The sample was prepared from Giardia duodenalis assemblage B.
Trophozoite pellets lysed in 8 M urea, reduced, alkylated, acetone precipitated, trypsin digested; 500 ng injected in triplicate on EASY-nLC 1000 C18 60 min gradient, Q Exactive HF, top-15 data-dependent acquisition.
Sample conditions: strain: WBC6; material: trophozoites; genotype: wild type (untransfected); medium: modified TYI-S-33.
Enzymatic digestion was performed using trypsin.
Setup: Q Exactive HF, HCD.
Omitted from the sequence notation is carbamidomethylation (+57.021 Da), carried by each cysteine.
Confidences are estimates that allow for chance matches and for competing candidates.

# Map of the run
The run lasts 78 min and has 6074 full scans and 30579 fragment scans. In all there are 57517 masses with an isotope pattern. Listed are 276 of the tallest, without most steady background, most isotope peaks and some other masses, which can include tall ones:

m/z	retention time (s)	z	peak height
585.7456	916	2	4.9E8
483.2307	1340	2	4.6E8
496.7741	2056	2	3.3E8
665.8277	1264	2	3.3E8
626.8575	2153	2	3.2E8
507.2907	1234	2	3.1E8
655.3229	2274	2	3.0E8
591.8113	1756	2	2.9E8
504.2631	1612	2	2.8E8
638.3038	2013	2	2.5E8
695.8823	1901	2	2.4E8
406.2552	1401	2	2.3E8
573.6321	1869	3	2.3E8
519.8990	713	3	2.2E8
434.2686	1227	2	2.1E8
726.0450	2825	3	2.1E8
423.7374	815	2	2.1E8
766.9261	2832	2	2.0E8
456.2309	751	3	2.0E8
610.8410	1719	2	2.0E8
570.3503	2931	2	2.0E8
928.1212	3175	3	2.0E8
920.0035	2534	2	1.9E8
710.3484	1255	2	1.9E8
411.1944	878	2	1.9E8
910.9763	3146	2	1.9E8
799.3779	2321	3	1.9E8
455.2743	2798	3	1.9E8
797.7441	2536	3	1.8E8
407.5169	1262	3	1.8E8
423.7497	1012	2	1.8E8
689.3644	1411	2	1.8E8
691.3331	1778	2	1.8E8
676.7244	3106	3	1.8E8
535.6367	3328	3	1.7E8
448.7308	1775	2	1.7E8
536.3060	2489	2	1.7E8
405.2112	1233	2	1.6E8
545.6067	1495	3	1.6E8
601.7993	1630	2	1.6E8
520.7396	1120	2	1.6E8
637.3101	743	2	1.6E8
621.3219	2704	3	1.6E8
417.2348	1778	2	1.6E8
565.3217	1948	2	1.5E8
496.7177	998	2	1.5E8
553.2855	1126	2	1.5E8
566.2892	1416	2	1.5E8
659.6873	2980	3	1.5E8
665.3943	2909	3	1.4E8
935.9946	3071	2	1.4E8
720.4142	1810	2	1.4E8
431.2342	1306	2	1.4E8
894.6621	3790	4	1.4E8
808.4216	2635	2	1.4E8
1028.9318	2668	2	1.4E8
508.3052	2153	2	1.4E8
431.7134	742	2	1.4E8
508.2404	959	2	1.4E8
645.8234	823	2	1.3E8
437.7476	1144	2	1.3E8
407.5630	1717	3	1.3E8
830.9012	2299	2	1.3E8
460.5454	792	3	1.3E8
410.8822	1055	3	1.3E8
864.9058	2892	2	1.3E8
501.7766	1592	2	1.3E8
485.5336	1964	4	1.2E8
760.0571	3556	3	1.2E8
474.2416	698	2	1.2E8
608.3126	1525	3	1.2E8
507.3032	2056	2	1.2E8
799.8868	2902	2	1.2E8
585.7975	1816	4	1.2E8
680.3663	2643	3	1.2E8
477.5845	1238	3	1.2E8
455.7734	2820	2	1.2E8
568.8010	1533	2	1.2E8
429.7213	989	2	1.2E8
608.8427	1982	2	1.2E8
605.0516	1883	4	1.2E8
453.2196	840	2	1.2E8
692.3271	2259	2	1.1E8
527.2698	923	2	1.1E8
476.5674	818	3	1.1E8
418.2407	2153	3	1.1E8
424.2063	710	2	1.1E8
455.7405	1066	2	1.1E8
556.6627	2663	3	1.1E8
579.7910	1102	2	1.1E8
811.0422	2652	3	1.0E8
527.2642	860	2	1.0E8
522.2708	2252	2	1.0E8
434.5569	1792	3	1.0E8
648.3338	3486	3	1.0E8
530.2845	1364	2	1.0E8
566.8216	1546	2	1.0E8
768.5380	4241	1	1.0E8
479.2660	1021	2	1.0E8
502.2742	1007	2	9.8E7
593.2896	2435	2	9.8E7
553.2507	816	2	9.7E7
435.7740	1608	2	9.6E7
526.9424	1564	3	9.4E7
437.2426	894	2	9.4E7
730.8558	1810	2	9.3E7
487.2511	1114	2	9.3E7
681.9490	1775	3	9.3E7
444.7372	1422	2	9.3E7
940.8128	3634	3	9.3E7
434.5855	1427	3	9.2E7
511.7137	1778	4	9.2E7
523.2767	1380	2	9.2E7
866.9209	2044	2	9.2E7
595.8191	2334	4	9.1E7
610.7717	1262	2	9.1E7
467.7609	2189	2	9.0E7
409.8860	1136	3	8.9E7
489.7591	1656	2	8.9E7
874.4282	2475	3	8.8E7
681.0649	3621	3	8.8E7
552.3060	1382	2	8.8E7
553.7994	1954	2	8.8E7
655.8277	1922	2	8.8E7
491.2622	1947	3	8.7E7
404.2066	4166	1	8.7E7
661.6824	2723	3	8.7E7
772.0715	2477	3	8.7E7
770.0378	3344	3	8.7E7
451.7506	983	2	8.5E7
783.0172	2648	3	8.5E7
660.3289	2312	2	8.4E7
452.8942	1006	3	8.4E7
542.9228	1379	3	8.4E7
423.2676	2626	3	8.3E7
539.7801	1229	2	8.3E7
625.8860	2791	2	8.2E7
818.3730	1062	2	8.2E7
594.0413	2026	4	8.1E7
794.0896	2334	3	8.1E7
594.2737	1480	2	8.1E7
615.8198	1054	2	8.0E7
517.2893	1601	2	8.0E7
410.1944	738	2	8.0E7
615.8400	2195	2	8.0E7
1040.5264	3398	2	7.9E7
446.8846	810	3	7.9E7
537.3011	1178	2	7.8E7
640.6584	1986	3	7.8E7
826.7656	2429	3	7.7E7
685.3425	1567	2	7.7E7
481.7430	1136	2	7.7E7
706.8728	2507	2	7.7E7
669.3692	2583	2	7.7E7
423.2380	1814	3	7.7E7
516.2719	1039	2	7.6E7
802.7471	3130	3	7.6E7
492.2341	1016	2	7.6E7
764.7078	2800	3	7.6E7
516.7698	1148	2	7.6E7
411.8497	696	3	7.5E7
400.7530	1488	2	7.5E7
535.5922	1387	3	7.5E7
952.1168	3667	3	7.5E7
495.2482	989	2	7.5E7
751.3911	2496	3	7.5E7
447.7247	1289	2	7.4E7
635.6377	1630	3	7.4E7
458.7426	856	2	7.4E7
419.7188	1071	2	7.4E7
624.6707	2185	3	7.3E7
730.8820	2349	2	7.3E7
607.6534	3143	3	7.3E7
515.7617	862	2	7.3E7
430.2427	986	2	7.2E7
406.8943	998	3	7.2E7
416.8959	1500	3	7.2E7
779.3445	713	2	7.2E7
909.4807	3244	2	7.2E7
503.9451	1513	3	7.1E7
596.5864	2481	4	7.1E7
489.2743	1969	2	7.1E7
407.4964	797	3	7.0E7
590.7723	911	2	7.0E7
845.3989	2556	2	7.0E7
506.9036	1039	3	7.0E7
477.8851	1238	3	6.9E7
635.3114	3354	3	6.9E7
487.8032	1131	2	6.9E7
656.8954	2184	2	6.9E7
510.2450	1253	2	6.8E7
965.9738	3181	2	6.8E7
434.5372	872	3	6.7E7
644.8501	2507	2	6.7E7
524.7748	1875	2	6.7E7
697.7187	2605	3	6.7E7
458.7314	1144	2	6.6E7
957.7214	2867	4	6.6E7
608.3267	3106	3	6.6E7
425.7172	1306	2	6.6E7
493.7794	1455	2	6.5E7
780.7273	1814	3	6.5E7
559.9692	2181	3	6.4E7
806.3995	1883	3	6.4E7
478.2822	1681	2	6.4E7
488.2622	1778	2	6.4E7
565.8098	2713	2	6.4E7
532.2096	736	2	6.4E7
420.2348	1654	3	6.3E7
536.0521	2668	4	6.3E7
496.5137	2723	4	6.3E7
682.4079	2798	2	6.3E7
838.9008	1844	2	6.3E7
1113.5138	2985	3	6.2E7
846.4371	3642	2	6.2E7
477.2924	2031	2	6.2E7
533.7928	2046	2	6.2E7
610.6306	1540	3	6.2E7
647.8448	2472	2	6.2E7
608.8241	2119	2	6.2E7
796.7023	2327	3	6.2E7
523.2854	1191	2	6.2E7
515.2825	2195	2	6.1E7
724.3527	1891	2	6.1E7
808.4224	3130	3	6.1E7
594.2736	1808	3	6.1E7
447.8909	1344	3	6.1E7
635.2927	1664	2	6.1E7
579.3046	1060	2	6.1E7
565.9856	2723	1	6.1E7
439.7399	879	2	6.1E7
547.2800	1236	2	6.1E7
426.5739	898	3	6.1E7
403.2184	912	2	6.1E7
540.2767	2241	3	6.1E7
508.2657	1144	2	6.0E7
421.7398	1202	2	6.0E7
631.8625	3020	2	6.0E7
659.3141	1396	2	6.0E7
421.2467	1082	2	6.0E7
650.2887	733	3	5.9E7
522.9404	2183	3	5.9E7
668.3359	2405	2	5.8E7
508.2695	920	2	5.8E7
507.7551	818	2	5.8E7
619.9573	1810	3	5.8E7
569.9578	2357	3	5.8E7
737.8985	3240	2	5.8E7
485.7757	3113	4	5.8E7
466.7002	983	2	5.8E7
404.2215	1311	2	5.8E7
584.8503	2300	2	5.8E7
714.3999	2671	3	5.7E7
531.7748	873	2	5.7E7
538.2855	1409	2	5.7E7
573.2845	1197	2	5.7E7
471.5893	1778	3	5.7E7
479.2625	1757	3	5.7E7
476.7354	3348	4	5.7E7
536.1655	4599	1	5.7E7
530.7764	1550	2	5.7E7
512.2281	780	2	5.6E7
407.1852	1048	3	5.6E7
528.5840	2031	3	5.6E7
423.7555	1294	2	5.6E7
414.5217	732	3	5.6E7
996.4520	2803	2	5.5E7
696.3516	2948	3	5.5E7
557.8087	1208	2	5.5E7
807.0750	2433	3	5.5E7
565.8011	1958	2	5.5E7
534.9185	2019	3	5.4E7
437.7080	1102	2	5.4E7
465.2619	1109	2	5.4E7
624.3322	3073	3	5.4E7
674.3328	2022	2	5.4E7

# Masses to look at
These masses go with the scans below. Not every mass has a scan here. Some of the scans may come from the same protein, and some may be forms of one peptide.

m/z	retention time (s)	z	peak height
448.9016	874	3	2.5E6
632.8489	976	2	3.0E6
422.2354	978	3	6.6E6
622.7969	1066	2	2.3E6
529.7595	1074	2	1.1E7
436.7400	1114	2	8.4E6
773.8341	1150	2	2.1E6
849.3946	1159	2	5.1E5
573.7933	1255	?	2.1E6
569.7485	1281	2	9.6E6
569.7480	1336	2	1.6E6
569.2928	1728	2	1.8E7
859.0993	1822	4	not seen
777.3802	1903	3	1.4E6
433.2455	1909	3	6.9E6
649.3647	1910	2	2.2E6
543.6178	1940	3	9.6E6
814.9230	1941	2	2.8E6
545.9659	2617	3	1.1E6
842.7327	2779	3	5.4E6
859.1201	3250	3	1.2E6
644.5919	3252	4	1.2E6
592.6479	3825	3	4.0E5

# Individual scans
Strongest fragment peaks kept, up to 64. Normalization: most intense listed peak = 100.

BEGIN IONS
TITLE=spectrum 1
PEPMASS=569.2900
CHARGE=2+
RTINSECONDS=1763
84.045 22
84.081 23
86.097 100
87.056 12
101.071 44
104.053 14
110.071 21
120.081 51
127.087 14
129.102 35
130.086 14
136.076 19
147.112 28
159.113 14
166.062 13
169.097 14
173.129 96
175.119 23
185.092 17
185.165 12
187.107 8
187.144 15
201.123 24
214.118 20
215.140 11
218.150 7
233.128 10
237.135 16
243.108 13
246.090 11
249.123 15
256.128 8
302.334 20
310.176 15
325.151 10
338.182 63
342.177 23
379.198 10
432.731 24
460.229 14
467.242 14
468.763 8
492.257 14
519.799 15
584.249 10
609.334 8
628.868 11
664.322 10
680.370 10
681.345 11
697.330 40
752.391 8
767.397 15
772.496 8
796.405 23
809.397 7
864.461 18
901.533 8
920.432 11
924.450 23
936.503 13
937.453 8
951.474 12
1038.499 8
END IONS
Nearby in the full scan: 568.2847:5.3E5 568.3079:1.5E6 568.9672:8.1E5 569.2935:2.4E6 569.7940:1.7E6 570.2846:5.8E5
Marked peaks:
mz,ion
175.119,y1
338.182,y2
584.249,y4
697.330,y5
796.405,y6
1038.499,y8
214.118,b2
342.177,b3
325.151,b3-NH3
84.045,Imm-Q-NH3
86.097,Imm-L/I
87.056,Imm-N
101.071,Imm-Q
104.053,Imm-M
136.076,Imm-Y
Best candidate: VNQVLMDYR, 99%

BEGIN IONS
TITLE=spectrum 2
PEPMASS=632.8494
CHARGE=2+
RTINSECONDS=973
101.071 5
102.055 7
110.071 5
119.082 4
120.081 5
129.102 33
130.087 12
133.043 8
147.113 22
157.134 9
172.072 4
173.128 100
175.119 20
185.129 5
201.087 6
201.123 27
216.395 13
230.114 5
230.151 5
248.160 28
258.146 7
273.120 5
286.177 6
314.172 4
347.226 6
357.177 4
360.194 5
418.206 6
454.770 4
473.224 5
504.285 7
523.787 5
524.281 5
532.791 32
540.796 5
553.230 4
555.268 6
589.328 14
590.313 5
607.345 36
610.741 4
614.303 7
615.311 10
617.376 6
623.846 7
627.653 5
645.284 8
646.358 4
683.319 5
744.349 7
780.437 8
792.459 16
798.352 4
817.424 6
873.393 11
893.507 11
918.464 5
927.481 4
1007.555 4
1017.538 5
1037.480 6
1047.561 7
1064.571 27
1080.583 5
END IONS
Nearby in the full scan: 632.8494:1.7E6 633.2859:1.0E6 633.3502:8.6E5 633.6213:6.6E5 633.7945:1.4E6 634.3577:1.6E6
Marked peaks:
mz,ion
147.113,y1
248.160,y2
347.226,y3
607.345,y5
792.459,y7
893.507,y8
1007.555,y9
504.285,y9++
1064.571,y10
532.791,y10++
589.328,y11++
201.123,b2
258.146,b3
918.464,b9
1017.538,b10
129.102,y1-H2O
130.087,y1-NH3
590.313,y5-NH3
1047.561,y10-NH3
523.787,y10-H2O++
524.281,y10-NH3++
173.128,a2
230.151,a3
623.846,p-H2O++
172.072,internal GN
273.120,internal GNT
360.194,internal PYV
Best candidate: SIGNTGKPYVTK, 99%

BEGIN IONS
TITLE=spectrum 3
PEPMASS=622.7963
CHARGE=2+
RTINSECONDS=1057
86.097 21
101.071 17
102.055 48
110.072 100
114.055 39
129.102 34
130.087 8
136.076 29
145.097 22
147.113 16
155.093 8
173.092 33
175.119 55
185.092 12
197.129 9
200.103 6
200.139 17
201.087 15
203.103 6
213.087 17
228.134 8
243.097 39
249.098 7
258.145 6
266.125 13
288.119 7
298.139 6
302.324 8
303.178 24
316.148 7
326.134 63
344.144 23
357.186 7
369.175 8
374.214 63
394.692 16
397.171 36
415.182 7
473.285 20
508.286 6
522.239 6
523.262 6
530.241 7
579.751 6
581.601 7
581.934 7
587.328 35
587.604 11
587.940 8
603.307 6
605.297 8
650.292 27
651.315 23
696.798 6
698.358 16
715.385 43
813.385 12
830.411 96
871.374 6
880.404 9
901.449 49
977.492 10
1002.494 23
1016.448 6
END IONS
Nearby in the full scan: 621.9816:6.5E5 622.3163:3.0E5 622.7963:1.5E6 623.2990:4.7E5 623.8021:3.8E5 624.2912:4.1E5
Marked peaks:
mz,ion
175.119,y1
303.178,y2
374.214,y3
473.285,y4
587.328,y5
715.385,y6
830.411,y7
901.449,y8
1002.494,y9
114.055,b1
243.097,b2
344.144,b3
415.182,b4
871.374,b8
357.186,y3-NH3
698.358,y6-NH3
813.385,y7-NH3
326.134,b3-H2O
397.171,b4-H2O
316.148,a3
145.097,internal TA-CO
173.092,internal TA
200.103,internal AQ
288.119,internal TAD
101.071,Imm-Q
102.055,Imm-E
Best candidate: [+42.0106]-AETADQNVAQR, 99%

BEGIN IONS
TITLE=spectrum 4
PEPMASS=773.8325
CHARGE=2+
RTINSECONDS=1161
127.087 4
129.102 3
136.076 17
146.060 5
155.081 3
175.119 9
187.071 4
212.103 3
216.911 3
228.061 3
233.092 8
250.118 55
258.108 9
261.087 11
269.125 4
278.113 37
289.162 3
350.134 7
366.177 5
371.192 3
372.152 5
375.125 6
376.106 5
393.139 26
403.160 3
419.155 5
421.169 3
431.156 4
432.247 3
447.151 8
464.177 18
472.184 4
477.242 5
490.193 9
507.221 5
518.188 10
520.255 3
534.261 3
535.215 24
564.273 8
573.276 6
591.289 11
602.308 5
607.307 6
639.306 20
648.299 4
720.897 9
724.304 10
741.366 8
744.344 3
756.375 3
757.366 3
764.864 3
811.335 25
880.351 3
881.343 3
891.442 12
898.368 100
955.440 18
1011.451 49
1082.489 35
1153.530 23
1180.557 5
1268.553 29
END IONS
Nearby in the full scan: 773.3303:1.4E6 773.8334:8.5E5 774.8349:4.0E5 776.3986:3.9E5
Marked peaks:
mz,ion
175.119,y1
289.162,y2
477.242,y4
564.273,y5
724.304,y6
811.335,y7
898.368,y8
1011.451,y9
1082.489,y10
1153.530,y11
1268.553,y12
278.113,b2
393.139,b3
464.177,b4
535.215,b5
648.299,b6
880.351,y8-H2O
881.343,y8-NH3
261.087,b2-NH3
447.151,b4-NH3
518.188,b5-NH3
250.118,a2
507.221,a5
187.071,internal DA
258.108,internal DAA
350.134,internal YDA
371.192,internal DAAI
421.169,internal YDAA
136.076,Imm-Y
Best candidate: NYDAAISSCSSTNR at M+1, 99%

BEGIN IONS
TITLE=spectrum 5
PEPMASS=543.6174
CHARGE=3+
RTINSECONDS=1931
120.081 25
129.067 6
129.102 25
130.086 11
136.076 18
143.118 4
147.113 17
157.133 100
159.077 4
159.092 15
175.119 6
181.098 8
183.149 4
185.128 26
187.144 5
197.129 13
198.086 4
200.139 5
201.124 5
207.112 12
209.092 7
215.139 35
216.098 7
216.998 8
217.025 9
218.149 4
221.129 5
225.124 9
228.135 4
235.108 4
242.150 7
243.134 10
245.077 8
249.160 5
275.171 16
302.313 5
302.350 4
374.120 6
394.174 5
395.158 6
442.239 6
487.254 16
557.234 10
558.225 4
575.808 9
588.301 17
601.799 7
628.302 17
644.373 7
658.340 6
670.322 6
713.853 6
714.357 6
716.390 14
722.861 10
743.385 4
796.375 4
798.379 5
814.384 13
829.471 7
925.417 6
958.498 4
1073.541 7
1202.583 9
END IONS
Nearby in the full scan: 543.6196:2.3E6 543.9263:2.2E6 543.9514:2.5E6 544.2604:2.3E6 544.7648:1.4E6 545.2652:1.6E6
Marked peaks:
mz,ion
147.113,y1
218.149,y2
275.171,y3
487.254,y5
588.301,y6
716.390,y7
829.471,y8
1073.541,y10
1202.583,y11
601.799,y11++
658.340,y12++
722.861,y13++
185.128,b2
129.102,y1-H2O
130.086,y1-NH3
200.139,y2-H2O
201.124,y2-NH3
713.853,y13-H2O++
714.357,y13-NH3++
157.133,a2
129.067,internal GA
215.139,internal IE-CO
225.124,internal IE-H2O
243.134,internal IE
245.077,internal ED
374.120,internal EDE
Best candidate: AIEIEDELKTPDGAK, 99%

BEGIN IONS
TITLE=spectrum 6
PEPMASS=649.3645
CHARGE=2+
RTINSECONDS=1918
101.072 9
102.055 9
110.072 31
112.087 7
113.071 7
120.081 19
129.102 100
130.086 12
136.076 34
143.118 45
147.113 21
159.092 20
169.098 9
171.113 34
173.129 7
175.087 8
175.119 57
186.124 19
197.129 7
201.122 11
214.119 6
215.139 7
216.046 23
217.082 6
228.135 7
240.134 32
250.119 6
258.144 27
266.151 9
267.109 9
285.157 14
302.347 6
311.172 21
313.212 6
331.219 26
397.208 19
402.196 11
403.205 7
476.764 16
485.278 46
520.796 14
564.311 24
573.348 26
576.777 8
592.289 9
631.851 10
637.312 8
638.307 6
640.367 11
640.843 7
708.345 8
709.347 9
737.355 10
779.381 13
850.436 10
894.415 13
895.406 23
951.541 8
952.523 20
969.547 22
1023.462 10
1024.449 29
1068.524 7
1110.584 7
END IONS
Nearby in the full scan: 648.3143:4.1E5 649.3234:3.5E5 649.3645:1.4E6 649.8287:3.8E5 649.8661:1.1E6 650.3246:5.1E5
Marked peaks:
mz,ion
175.119,y1
331.219,y2
573.348,y4
969.547,y8
485.278,y8++
520.796,y9++
564.311,y10++
171.113,b2
258.144,b3
313.212,y2-H2O
951.541,y8-H2O
952.523,y8-NH3
476.764,y8-NH3++
1110.584,y10-NH3
240.134,b3-H2O
311.172,b4-H2O
143.118,a2
169.098,internal AP
173.129,internal IS-CO
201.122,internal IS
397.208,internal PALD
102.055,Imm-E
112.087,Imm-R-NH3
Best candidate: GISAPALDLERR, 99%

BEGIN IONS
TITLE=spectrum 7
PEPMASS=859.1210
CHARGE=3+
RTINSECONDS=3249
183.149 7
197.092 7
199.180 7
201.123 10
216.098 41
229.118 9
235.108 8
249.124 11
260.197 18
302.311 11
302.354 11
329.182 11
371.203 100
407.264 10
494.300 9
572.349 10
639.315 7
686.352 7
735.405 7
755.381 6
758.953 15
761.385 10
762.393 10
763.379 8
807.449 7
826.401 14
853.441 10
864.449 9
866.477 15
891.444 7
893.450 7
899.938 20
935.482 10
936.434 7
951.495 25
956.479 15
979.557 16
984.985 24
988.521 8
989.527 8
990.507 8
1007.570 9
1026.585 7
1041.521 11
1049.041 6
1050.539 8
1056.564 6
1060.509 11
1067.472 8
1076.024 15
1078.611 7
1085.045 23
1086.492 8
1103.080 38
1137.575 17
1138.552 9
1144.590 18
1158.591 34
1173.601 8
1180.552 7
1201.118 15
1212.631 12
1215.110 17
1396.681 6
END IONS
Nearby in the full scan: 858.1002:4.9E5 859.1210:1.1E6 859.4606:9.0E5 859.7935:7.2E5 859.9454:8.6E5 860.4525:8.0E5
Marked peaks:
mz,ion
260.197,y2
407.264,y3
494.300,y4
990.507,y16++
1103.080,y18++
371.203,b3
639.315,b10++
826.401,b13++
899.938,b14++
956.479,b15++
984.985,b16++
1041.521,b17++
1085.045,b18++
1158.591,b19++
1215.110,b20++
1201.118,y20-H2O++
1076.024,b18-H2O++
853.441,p-NH3+++
201.123,internal LS
216.098,internal NT
235.108,internal SF
Best candidate: RVDPQNTYFRPNYFIGLSFLK, 99%

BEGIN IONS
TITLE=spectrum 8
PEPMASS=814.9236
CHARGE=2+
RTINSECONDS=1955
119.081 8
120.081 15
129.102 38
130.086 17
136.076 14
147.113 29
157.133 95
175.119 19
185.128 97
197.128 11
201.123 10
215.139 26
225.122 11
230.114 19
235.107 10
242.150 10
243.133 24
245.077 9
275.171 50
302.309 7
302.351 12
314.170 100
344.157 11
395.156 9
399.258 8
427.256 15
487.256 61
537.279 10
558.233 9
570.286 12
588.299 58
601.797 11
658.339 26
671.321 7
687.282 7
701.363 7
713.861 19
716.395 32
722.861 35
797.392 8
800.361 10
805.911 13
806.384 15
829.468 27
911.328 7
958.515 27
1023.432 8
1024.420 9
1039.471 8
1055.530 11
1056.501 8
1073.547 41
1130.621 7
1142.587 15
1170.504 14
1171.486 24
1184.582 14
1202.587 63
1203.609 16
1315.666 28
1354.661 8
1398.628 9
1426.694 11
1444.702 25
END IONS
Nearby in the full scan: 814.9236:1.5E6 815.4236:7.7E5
The same neutral mass as scan 5, at another charge and at about the same time. Shared peaks include scan 5's y6, y7, y8, y10, y11, y11++, y12++ and y13++.
Marked peaks:
mz,ion
147.113,y1
275.171,y3
487.256,y5
588.299,y6
716.395,y7
829.468,y8
958.515,y9
1073.547,y10
537.279,y10++
1202.587,y11
601.797,y11++
1315.666,y12
658.339,y12++
1444.702,y13
722.861,y13++
185.128,b2
314.170,b3
427.256,b4
671.321,b6
800.361,b7
1142.587,b10
1354.661,b12
129.102,y1-H2O
130.086,y1-NH3
201.123,y2-NH3
570.286,y6-H2O
1055.530,y10-H2O
1056.501,y10-NH3
1184.582,y11-H2O
1426.694,y13-H2O
713.861,y13-H2O++
157.133,a2
399.258,a4
805.911,p-H2O++
215.139,internal IE-CO
225.122,internal IE-H2O
243.133,internal IE
245.077,internal ED
Best candidate: AIEIEDELKTPDGAK, 99%

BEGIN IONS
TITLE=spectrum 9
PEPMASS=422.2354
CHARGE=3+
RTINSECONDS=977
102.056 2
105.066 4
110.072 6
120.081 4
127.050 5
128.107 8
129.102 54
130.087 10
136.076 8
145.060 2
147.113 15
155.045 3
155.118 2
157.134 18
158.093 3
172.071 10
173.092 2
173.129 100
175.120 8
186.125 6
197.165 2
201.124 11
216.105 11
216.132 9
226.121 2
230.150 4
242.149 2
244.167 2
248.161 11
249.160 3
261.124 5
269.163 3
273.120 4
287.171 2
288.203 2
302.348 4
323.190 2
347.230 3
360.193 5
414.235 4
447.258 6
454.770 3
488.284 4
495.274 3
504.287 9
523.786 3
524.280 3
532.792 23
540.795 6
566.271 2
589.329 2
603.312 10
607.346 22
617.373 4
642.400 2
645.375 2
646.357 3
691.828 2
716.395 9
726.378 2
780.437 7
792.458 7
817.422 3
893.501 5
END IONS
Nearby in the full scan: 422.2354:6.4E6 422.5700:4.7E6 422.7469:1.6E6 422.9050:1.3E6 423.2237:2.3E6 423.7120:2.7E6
Same neutral mass as scan 2, in a different charge state and at about the same time. Shared peaks include that scan's y1, y2, y3, y5, y7, y8, y10++ and y11++.
Marked peaks:
mz,ion
147.113,y1
248.161,y2
347.230,y3
607.346,y5
792.458,y7
893.501,y8
447.258,y8++
532.792,y10++
589.329,y11++
201.124,b2
129.102,y1-H2O
130.087,y1-NH3
495.274,y9-H2O++
523.786,y10-H2O++
524.280,y10-NH3++
173.129,a2
230.150,a3
172.071,internal GN
186.125,internal GK
261.124,internal PY
269.163,internal TGK-H2O
273.120,internal GNT
287.171,internal TGK
360.193,internal PYV
488.284,internal KPYV
136.076,Imm-Y
Best candidate: SIGNTGKPYVTK, 99%

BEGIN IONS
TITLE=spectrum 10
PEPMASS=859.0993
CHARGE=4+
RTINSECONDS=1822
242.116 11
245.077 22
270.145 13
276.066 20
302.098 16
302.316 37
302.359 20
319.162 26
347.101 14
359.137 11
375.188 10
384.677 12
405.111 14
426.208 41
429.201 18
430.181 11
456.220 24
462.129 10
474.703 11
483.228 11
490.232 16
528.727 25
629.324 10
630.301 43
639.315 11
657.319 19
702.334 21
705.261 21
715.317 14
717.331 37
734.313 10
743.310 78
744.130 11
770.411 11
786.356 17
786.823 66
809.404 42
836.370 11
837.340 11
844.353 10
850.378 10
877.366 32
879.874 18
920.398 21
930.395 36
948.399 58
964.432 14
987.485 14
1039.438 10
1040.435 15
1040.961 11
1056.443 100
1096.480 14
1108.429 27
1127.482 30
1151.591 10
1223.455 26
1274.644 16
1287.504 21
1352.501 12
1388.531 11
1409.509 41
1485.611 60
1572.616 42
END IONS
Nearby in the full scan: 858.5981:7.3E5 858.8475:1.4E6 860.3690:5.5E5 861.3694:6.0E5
Marked peaks:
mz,ion
319.162,y3
456.220,y4
715.317,y6
844.353,y7
1056.443,y9
528.727,y9++
1127.482,y10
1287.504,y11
1388.531,y12
1485.611,y13
743.310,y13++
1572.616,y14
786.823,y14++
836.370,y15++
879.874,y16++
930.395,y17++
1040.435,y19++
426.208,b4
483.228,b5
242.116,b5++
630.301,b6
717.331,b7
877.366,b8
948.399,b9
474.703,b9++
1108.429,b10
1223.455,b11
1352.501,b12
1409.509,b13
705.261,b13++
734.313,y13-H2O++
430.181,b8-H2O++
920.398,a9
245.077,internal DE
276.066,internal CD
302.098,internal DEG
347.101,internal ACD
359.137,internal PTC
375.188,internal TSVS
462.129,internal CDEG
Best candidate: RGPDGFSCACDEGYTSVSPTCAPDECVHDGK at M+2, 99%

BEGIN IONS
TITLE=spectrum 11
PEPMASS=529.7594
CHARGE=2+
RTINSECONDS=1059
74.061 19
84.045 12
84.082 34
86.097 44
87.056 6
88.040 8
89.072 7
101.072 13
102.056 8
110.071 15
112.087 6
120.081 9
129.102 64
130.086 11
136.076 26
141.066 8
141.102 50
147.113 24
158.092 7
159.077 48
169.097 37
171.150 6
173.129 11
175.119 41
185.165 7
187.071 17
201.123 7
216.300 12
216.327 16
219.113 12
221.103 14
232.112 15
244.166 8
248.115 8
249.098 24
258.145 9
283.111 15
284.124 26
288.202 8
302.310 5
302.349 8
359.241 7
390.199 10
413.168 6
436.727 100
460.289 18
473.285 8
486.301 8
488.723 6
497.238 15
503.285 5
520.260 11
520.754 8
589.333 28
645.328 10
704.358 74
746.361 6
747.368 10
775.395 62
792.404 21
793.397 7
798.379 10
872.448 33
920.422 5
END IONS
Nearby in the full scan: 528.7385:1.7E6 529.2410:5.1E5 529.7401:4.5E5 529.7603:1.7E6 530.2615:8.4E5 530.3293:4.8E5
Marked peaks:
mz,ion
175.119,y1
288.202,y2
359.241,y3
460.289,y4
589.333,y5
704.358,y6
775.395,y7
872.448,y8
436.727,y8++
187.071,b2
284.124,b3
158.092,y1-NH3
88.040,a1
159.077,a2
520.754,p-H2O++
141.102,internal AP-CO
169.097,internal AP
413.168,internal PADE
74.061,Imm-T
84.045,Imm-E-H2O
86.097,Imm-L/I
102.056,Imm-E
112.087,Imm-R-NH3
Best candidate: DAPADETAIR, 99%

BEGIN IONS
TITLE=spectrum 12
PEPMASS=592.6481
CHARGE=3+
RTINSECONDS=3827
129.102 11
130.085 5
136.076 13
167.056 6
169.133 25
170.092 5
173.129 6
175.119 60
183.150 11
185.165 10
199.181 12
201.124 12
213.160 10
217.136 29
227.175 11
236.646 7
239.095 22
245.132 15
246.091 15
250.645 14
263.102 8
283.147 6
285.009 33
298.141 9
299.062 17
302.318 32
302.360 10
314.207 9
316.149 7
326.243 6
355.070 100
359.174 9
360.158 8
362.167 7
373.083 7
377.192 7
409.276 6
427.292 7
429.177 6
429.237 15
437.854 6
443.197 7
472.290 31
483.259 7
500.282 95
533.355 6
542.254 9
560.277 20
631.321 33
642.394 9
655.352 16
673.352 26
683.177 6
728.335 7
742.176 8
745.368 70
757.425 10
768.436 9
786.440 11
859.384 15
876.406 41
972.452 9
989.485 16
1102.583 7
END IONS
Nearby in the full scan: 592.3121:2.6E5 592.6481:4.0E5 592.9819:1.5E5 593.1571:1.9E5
Marked peaks: none made
Best candidate: unknown

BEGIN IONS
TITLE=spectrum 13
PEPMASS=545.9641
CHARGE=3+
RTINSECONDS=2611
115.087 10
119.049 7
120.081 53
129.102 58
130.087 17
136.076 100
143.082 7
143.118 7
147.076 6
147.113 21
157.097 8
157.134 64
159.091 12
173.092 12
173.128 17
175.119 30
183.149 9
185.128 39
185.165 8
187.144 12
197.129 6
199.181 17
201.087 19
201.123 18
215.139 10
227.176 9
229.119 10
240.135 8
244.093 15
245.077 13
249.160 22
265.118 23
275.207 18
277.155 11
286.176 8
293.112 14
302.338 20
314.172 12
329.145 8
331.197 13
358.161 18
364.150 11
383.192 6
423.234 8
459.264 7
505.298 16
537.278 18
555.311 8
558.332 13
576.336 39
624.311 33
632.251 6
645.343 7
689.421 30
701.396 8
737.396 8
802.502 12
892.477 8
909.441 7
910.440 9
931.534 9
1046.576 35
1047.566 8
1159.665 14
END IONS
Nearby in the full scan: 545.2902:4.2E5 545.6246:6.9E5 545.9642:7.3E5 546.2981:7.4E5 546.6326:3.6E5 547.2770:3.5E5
Marked peaks:
mz,ion
147.113,y1
275.207,y2
505.298,y4
576.336,y5
689.421,y6
802.502,y7
1046.576,y9
1159.665,y10
185.128,b2
314.172,b3
129.102,y1-H2O
130.087,y1-NH3
157.134,a2
286.176,a3
173.092,internal AT
199.181,internal LI-CO
201.087,internal AE
201.123,internal LD-CO
227.176,internal LI
229.119,internal LD
245.077,internal DE
249.160,internal YL-CO
265.118,internal EY-CO
277.155,internal YL
293.112,internal EY
358.161,internal LDE
364.150,internal AEY
136.076,Imm-Y
Best candidate: LAEYLDELIATEKK, 99%

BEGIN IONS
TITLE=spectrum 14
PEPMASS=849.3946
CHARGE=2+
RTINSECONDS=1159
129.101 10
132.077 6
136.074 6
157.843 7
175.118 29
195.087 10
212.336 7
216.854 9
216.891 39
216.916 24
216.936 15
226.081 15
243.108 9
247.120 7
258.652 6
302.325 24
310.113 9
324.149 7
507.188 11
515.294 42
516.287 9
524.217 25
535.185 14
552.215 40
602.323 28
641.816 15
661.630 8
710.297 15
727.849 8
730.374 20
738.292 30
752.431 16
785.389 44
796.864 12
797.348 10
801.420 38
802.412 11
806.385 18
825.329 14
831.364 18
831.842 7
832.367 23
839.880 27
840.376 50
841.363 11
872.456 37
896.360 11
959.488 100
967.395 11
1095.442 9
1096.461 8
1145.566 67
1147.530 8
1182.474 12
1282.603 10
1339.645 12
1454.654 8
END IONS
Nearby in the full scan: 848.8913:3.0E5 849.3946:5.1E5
Marked peaks:
mz,ion
175.118,y1
515.294,y5
602.323,y6
730.374,y7
801.420,y8
872.456,y9
959.488,y10
1145.566,y11
641.816,y12++
1339.645,y13
243.108,b2
552.215,b5
738.292,b6
825.329,b7
896.360,b8
967.395,b9
1182.474,b11
226.081,b2-NH3
535.185,b5-NH3
524.217,a5
710.297,a6
839.880,p-H2O++
840.376,p-NH3++
195.087,internal GH
310.113,internal DGH
Best candidate: NQDGHWSAAQSPGSVR at M+1, 99%

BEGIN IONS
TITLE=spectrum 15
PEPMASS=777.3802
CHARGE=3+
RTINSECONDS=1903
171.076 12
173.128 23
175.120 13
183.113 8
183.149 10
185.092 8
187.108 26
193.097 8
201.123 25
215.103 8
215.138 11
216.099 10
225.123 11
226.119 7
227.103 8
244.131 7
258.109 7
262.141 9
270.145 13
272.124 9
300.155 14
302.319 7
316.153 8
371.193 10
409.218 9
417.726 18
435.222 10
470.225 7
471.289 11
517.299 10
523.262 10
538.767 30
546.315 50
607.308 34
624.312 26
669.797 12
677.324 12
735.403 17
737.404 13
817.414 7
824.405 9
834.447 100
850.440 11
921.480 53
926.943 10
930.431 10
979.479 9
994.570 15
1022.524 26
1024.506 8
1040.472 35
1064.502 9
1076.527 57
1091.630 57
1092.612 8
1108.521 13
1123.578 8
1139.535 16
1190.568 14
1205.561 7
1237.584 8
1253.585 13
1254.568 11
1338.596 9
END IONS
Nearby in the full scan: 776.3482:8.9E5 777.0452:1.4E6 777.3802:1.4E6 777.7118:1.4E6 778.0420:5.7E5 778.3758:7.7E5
Marked peaks:
mz,ion
175.120,y1
409.218,y3
523.262,y4
624.312,y5
737.404,y6
834.447,y7
417.726,y7++
921.480,y8
1022.524,y9
1123.578,y10
926.943,y17++
1064.502,y20++
201.123,b2
1205.561,b12
817.414,y7-NH3
183.113,b2-H2O
270.145,b3-H2O
371.193,b4-H2O
173.128,a2
Best candidate: LSSTSPDKGSMNTTSPLTNSFR at M+2, 99%

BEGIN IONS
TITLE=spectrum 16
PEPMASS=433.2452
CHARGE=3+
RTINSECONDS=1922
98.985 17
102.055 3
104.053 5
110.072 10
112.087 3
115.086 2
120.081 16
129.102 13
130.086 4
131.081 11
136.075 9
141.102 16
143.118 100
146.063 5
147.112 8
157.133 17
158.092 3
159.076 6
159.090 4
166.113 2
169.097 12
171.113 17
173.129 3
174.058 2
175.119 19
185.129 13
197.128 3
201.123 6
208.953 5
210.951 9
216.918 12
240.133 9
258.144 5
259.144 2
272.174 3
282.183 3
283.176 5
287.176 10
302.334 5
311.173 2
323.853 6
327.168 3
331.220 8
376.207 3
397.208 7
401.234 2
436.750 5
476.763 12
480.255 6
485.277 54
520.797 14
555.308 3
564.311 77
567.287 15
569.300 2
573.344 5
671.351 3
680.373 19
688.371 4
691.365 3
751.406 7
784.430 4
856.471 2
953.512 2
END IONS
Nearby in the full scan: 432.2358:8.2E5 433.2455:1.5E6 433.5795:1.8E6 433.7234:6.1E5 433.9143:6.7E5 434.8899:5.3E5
The same neutral mass as scan 6, at another charge and at about the same time. The peaks in common include that scan's b2, b3, y1, y2, y4, y8++, y9++ and y10++.
Marked peaks:
mz,ion
175.119,y1
331.220,y2
166.113,y2++
573.344,y4
287.176,y4++
688.371,y5
401.234,y6++
436.750,y7++
485.277,y8++
520.797,y9++
564.311,y10++
171.113,b2
258.144,b3
158.092,y1-NH3
671.351,y5-NH3
784.430,y6-NH3
476.763,y8-NH3++
555.308,y10-H2O++
240.133,b3-H2O
311.173,b4-H2O
143.118,a2
131.081,internal SA-CO
141.102,internal AP-CO
157.133,internal AL-CO
159.076,internal SA
169.097,internal AP
173.129,internal IS-CO
185.129,internal AL
201.123,internal IS
282.183,internal PAL
327.168,internal SAPA
397.208,internal PALD
102.055,Imm-E
112.087,Imm-R-NH3
Best candidate: GISAPALDLERR, 99%

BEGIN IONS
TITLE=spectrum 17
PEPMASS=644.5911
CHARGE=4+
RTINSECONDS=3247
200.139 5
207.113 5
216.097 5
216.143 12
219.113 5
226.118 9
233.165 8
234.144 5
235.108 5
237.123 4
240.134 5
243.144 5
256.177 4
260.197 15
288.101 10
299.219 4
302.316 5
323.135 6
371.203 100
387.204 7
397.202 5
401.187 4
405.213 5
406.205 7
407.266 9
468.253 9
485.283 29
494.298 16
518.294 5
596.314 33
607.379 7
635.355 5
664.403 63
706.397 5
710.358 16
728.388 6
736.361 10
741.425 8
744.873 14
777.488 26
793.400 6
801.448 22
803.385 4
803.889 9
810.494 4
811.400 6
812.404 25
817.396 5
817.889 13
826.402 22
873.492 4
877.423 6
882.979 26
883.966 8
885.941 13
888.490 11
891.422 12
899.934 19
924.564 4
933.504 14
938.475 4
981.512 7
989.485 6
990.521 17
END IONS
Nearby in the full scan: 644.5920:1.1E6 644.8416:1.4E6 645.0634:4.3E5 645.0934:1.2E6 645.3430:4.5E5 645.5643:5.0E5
The same neutral mass as scan 7, in a different charge state and at about the same time. Shared peaks include scan 7's b3, b13++, b14++, y2, y3, y4 and y16++.
Marked peaks:
mz,ion
260.197,y2
407.266,y3
494.298,y4
607.379,y5
664.403,y6
777.488,y7
924.564,y8
801.448,y13++
882.979,y14++
933.504,y15++
990.521,y16++
256.177,b2
371.203,b3
468.253,b4
596.314,b5
710.358,b6
811.400,b7
406.205,b7++
744.873,b12++
826.402,b13++
899.934,b14++
981.512,y16-H2O++
226.118,b4-NH3++
793.400,b7-H2O
397.202,b7-H2O++
736.361,b12-NH3++
817.396,b13-H2O++
817.889,b13-NH3++
891.422,b14-NH3++
207.113,internal SF-CO
216.097,internal NT
235.108,internal SF
405.213,internal GLSF
Best candidate: RVDPQNTYFRPNYFIGLSFLK, 99%

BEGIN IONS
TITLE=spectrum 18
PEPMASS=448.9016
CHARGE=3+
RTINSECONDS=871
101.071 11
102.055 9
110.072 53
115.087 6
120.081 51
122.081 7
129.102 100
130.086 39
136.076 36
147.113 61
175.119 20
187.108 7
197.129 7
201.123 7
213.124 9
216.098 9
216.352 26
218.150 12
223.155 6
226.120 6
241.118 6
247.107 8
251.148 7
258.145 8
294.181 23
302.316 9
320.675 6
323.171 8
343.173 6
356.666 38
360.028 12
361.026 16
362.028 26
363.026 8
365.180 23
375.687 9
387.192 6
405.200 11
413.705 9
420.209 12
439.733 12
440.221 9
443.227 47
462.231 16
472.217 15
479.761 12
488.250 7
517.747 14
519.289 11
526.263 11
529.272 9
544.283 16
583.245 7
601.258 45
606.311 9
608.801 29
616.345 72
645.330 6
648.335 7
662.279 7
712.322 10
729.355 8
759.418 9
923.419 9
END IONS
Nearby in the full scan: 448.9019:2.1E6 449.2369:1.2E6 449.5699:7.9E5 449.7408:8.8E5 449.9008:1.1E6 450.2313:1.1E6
Marked peaks:
mz,ion
147.113,y1
294.181,y2
519.289,y4
616.345,y5
479.761,y8++
544.283,y9++
608.801,y10++
258.145,b2
387.192,b3
729.355,b6
365.180,b6++
413.705,b7++
462.231,b8++
526.263,b9++
129.102,y1-H2O
130.086,y1-NH3
241.118,b2-NH3
440.221,b4-H2O
712.322,b6-NH3
356.666,b6-NH3++
405.200,b7-NH3++
517.747,b9-NH3++
443.227,p-NH3+++
226.120,internal PQ
323.171,internal PPQ
343.173,internal ARD
472.217,internal EARD
101.071,Imm-Q
102.055,Imm-E
120.081,Imm-F
Best candidate: KEEARDPPQFK, 99%

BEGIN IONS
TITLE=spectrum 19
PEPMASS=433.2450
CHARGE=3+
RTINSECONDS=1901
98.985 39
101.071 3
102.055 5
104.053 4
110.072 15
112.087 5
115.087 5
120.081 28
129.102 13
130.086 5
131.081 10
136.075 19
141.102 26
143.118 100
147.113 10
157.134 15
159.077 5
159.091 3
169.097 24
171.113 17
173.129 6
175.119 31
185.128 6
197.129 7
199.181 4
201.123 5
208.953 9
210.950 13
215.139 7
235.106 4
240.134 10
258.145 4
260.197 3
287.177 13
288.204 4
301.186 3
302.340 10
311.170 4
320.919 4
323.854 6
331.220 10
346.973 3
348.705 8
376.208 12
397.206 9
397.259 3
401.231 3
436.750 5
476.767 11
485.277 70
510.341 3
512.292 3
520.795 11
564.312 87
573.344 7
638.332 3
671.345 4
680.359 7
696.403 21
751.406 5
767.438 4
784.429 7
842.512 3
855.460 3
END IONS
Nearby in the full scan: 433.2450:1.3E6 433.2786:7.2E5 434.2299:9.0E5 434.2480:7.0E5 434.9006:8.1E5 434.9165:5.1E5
The same precursor as scan 16 and at about the same time. Recurring here: that scan's y2, y4, y4++, y6++, y7++, y8++, y9++ and y10++.
Marked peaks:
mz,ion
175.119,y1
331.220,y2
573.344,y4
287.177,y4++
401.231,y6++
436.750,y7++
485.277,y8++
520.795,y9++
564.312,y10++
171.113,b2
258.145,b3
671.345,y5-NH3
784.429,y6-NH3
855.460,y7-NH3
476.767,y8-NH3++
240.134,b3-H2O
311.170,b4-H2O
143.118,a2
131.081,internal SA-CO
141.102,internal AP-CO
157.134,internal AL-CO
159.077,internal SA
169.097,internal AP
173.129,internal IS-CO
185.128,internal AL
201.123,internal IS
397.206,internal PALD
102.055,Imm-E
112.087,Imm-R-NH3
Best candidate: GISAPALDLERR, 99%

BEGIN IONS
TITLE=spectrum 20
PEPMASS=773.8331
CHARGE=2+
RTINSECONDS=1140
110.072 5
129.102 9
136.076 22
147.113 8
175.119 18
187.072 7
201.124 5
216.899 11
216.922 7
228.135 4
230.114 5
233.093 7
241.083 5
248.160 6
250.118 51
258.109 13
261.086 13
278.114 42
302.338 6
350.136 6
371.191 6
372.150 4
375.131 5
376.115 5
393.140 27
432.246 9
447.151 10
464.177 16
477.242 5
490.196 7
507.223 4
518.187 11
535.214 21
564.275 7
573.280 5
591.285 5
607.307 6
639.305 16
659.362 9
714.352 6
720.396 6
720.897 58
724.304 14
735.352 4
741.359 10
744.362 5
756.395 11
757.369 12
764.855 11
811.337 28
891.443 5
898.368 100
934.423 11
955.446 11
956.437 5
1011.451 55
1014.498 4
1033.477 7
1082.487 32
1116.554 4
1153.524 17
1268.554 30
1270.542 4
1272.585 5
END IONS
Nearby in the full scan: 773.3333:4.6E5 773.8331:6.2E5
Marked peaks:
mz,ion
175.119,y1
477.242,y4
564.275,y5
724.304,y6
811.337,y7
898.368,y8
1011.451,y9
1082.487,y10
1153.524,y11
1268.554,y12
278.114,b2
393.140,b3
464.177,b4
535.214,b5
261.086,b2-NH3
375.131,b3-H2O
376.115,b3-NH3
447.151,b4-NH3
518.187,b5-NH3
250.118,a2
507.223,a5
187.072,internal DA
201.124,internal IS
258.109,internal DAA
350.136,internal YDA
371.191,internal DAAI
136.076,Imm-Y
Best candidate: NYDAAISSCSSTNR at M+1, 99%

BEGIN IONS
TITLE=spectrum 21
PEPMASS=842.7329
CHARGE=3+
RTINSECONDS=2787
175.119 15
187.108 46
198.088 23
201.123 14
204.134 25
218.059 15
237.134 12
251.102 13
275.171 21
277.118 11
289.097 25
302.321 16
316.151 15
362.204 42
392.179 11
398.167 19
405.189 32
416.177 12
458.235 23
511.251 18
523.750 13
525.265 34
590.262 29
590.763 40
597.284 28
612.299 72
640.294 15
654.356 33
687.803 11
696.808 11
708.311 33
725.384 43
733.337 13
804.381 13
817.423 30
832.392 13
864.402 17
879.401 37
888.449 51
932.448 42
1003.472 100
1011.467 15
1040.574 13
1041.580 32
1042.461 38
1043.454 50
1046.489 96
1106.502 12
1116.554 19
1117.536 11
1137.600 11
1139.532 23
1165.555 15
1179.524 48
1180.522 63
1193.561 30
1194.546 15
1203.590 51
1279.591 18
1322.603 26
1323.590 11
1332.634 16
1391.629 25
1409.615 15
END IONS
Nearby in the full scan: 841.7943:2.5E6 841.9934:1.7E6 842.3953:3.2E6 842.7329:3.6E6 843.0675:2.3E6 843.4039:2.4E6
Marked peaks:
mz,ion
204.134,y2
275.171,y3
362.204,y4
525.265,y5
612.299,y6
725.384,y7
888.449,y8
1003.472,y9
1116.554,y10
1203.590,y11
1332.634,y12
458.235,b4
654.356,b6
817.423,b7
932.448,b8
1046.489,b9
523.750,b9++
1193.561,b10
597.284,b10++
1322.603,b11
1391.629,b12-H2O
696.808,b12-NH3++
187.108,a2
201.123,internal SI
251.102,internal SY
277.118,internal FE
316.151,internal SID
392.179,internal IDY
Best candidate: DVSRPVYDNFESIDYLSYSAGK at M+1, 99%

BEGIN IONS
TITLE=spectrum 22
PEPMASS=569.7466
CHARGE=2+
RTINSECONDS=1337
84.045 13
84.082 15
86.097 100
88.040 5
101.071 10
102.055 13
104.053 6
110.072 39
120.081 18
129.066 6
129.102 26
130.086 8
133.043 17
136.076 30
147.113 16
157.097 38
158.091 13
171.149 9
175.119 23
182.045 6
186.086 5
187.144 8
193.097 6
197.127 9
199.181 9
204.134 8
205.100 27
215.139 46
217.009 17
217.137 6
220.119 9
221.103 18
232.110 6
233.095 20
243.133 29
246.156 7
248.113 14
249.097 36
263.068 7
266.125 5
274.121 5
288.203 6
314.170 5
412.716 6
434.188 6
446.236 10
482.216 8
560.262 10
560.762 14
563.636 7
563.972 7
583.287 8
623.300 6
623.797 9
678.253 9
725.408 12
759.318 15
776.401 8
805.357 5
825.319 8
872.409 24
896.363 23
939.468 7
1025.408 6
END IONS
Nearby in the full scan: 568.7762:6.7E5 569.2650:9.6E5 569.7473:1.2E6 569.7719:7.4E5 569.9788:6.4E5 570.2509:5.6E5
Marked peaks:
mz,ion
147.113,y1
204.134,y2
434.188,y4
678.253,y6
825.319,y7
896.363,y8
1025.408,y9
243.133,b2
314.170,b3
129.102,y1-H2O
130.086,y1-NH3
215.139,a2
84.045,Imm-E-H2O
84.082,Imm-K-NH3
86.097,Imm-L/I
88.040,Imm-D
102.055,Imm-E
120.081,Imm-F
Best candidate: LEAFDEDDGK, 99%

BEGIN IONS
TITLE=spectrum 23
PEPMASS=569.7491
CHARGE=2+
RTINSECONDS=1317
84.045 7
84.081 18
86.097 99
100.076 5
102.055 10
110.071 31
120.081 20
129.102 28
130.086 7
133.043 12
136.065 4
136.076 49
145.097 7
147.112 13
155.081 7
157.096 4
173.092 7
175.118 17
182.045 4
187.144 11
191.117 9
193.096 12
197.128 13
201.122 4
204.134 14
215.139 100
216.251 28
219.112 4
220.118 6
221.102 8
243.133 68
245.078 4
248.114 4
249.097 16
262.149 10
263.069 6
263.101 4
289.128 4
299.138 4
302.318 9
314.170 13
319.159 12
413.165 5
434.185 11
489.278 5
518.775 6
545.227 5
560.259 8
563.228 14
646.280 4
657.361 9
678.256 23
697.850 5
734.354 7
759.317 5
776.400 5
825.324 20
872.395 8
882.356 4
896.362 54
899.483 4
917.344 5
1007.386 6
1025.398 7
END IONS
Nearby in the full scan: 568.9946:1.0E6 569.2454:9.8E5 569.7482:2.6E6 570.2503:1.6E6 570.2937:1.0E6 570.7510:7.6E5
The same precursor as scan 22 and at about the same time. Recurring here: that scan's b3, y1, y2, y4, y6, y7, y8 and y9.
Marked peaks:
mz,ion
147.112,y1
204.134,y2
319.159,y3
434.185,y4
563.228,y5
678.256,y6
825.324,y7
413.165,y7++
896.362,y8
1025.398,y9
243.133,b2
314.170,b3
129.102,y1-H2O
130.086,y1-NH3
1007.386,y9-H2O
917.344,b8-H2O
215.139,a2
191.117,internal AF-CO
219.112,internal AF
245.078,internal DE
263.101,internal FD
84.045,Imm-E-H2O
84.081,Imm-K-NH3
86.097,Imm-L/I
102.055,Imm-E
120.081,Imm-F
Best candidate: LEAFDEDDGK, 99%

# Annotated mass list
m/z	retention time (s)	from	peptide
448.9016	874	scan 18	KEEARDPPQFK
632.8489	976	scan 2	SIGNTGKPYVTK
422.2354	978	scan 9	SIGNTGKPYVTK
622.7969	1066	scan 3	[+42.0106]-AETADQNVAQR
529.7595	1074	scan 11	DAPADETAIR
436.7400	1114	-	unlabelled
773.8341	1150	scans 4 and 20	NYDAAISSCSSTNR at M+1
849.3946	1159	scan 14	NQDGHWSAAQSPGSVR at M+1
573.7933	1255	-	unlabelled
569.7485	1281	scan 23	LEAFDEDDGK
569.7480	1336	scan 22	LEAFDEDDGK
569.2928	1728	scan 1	VNQVLMDYR
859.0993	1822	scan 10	RGPDGFSCACDEGYTSVSPTCAPDECVHDGK at M+2
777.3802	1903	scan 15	LSSTSPDKGSMNTTSPLTNSFR at M+2
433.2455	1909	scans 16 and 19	GISAPALDLERR
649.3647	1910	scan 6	GISAPALDLERR
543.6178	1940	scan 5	AIEIEDELKTPDGAK
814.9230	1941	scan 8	AIEIEDELKTPDGAK
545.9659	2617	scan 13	LAEYLDELIATEKK
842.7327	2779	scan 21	DVSRPVYDNFESIDYLSYSAGK at M+1
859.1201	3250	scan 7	RVDPQNTYFRPNYFIGLSFLK
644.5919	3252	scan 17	RVDPQNTYFRPNYFIGLSFLK
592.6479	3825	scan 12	unlabelled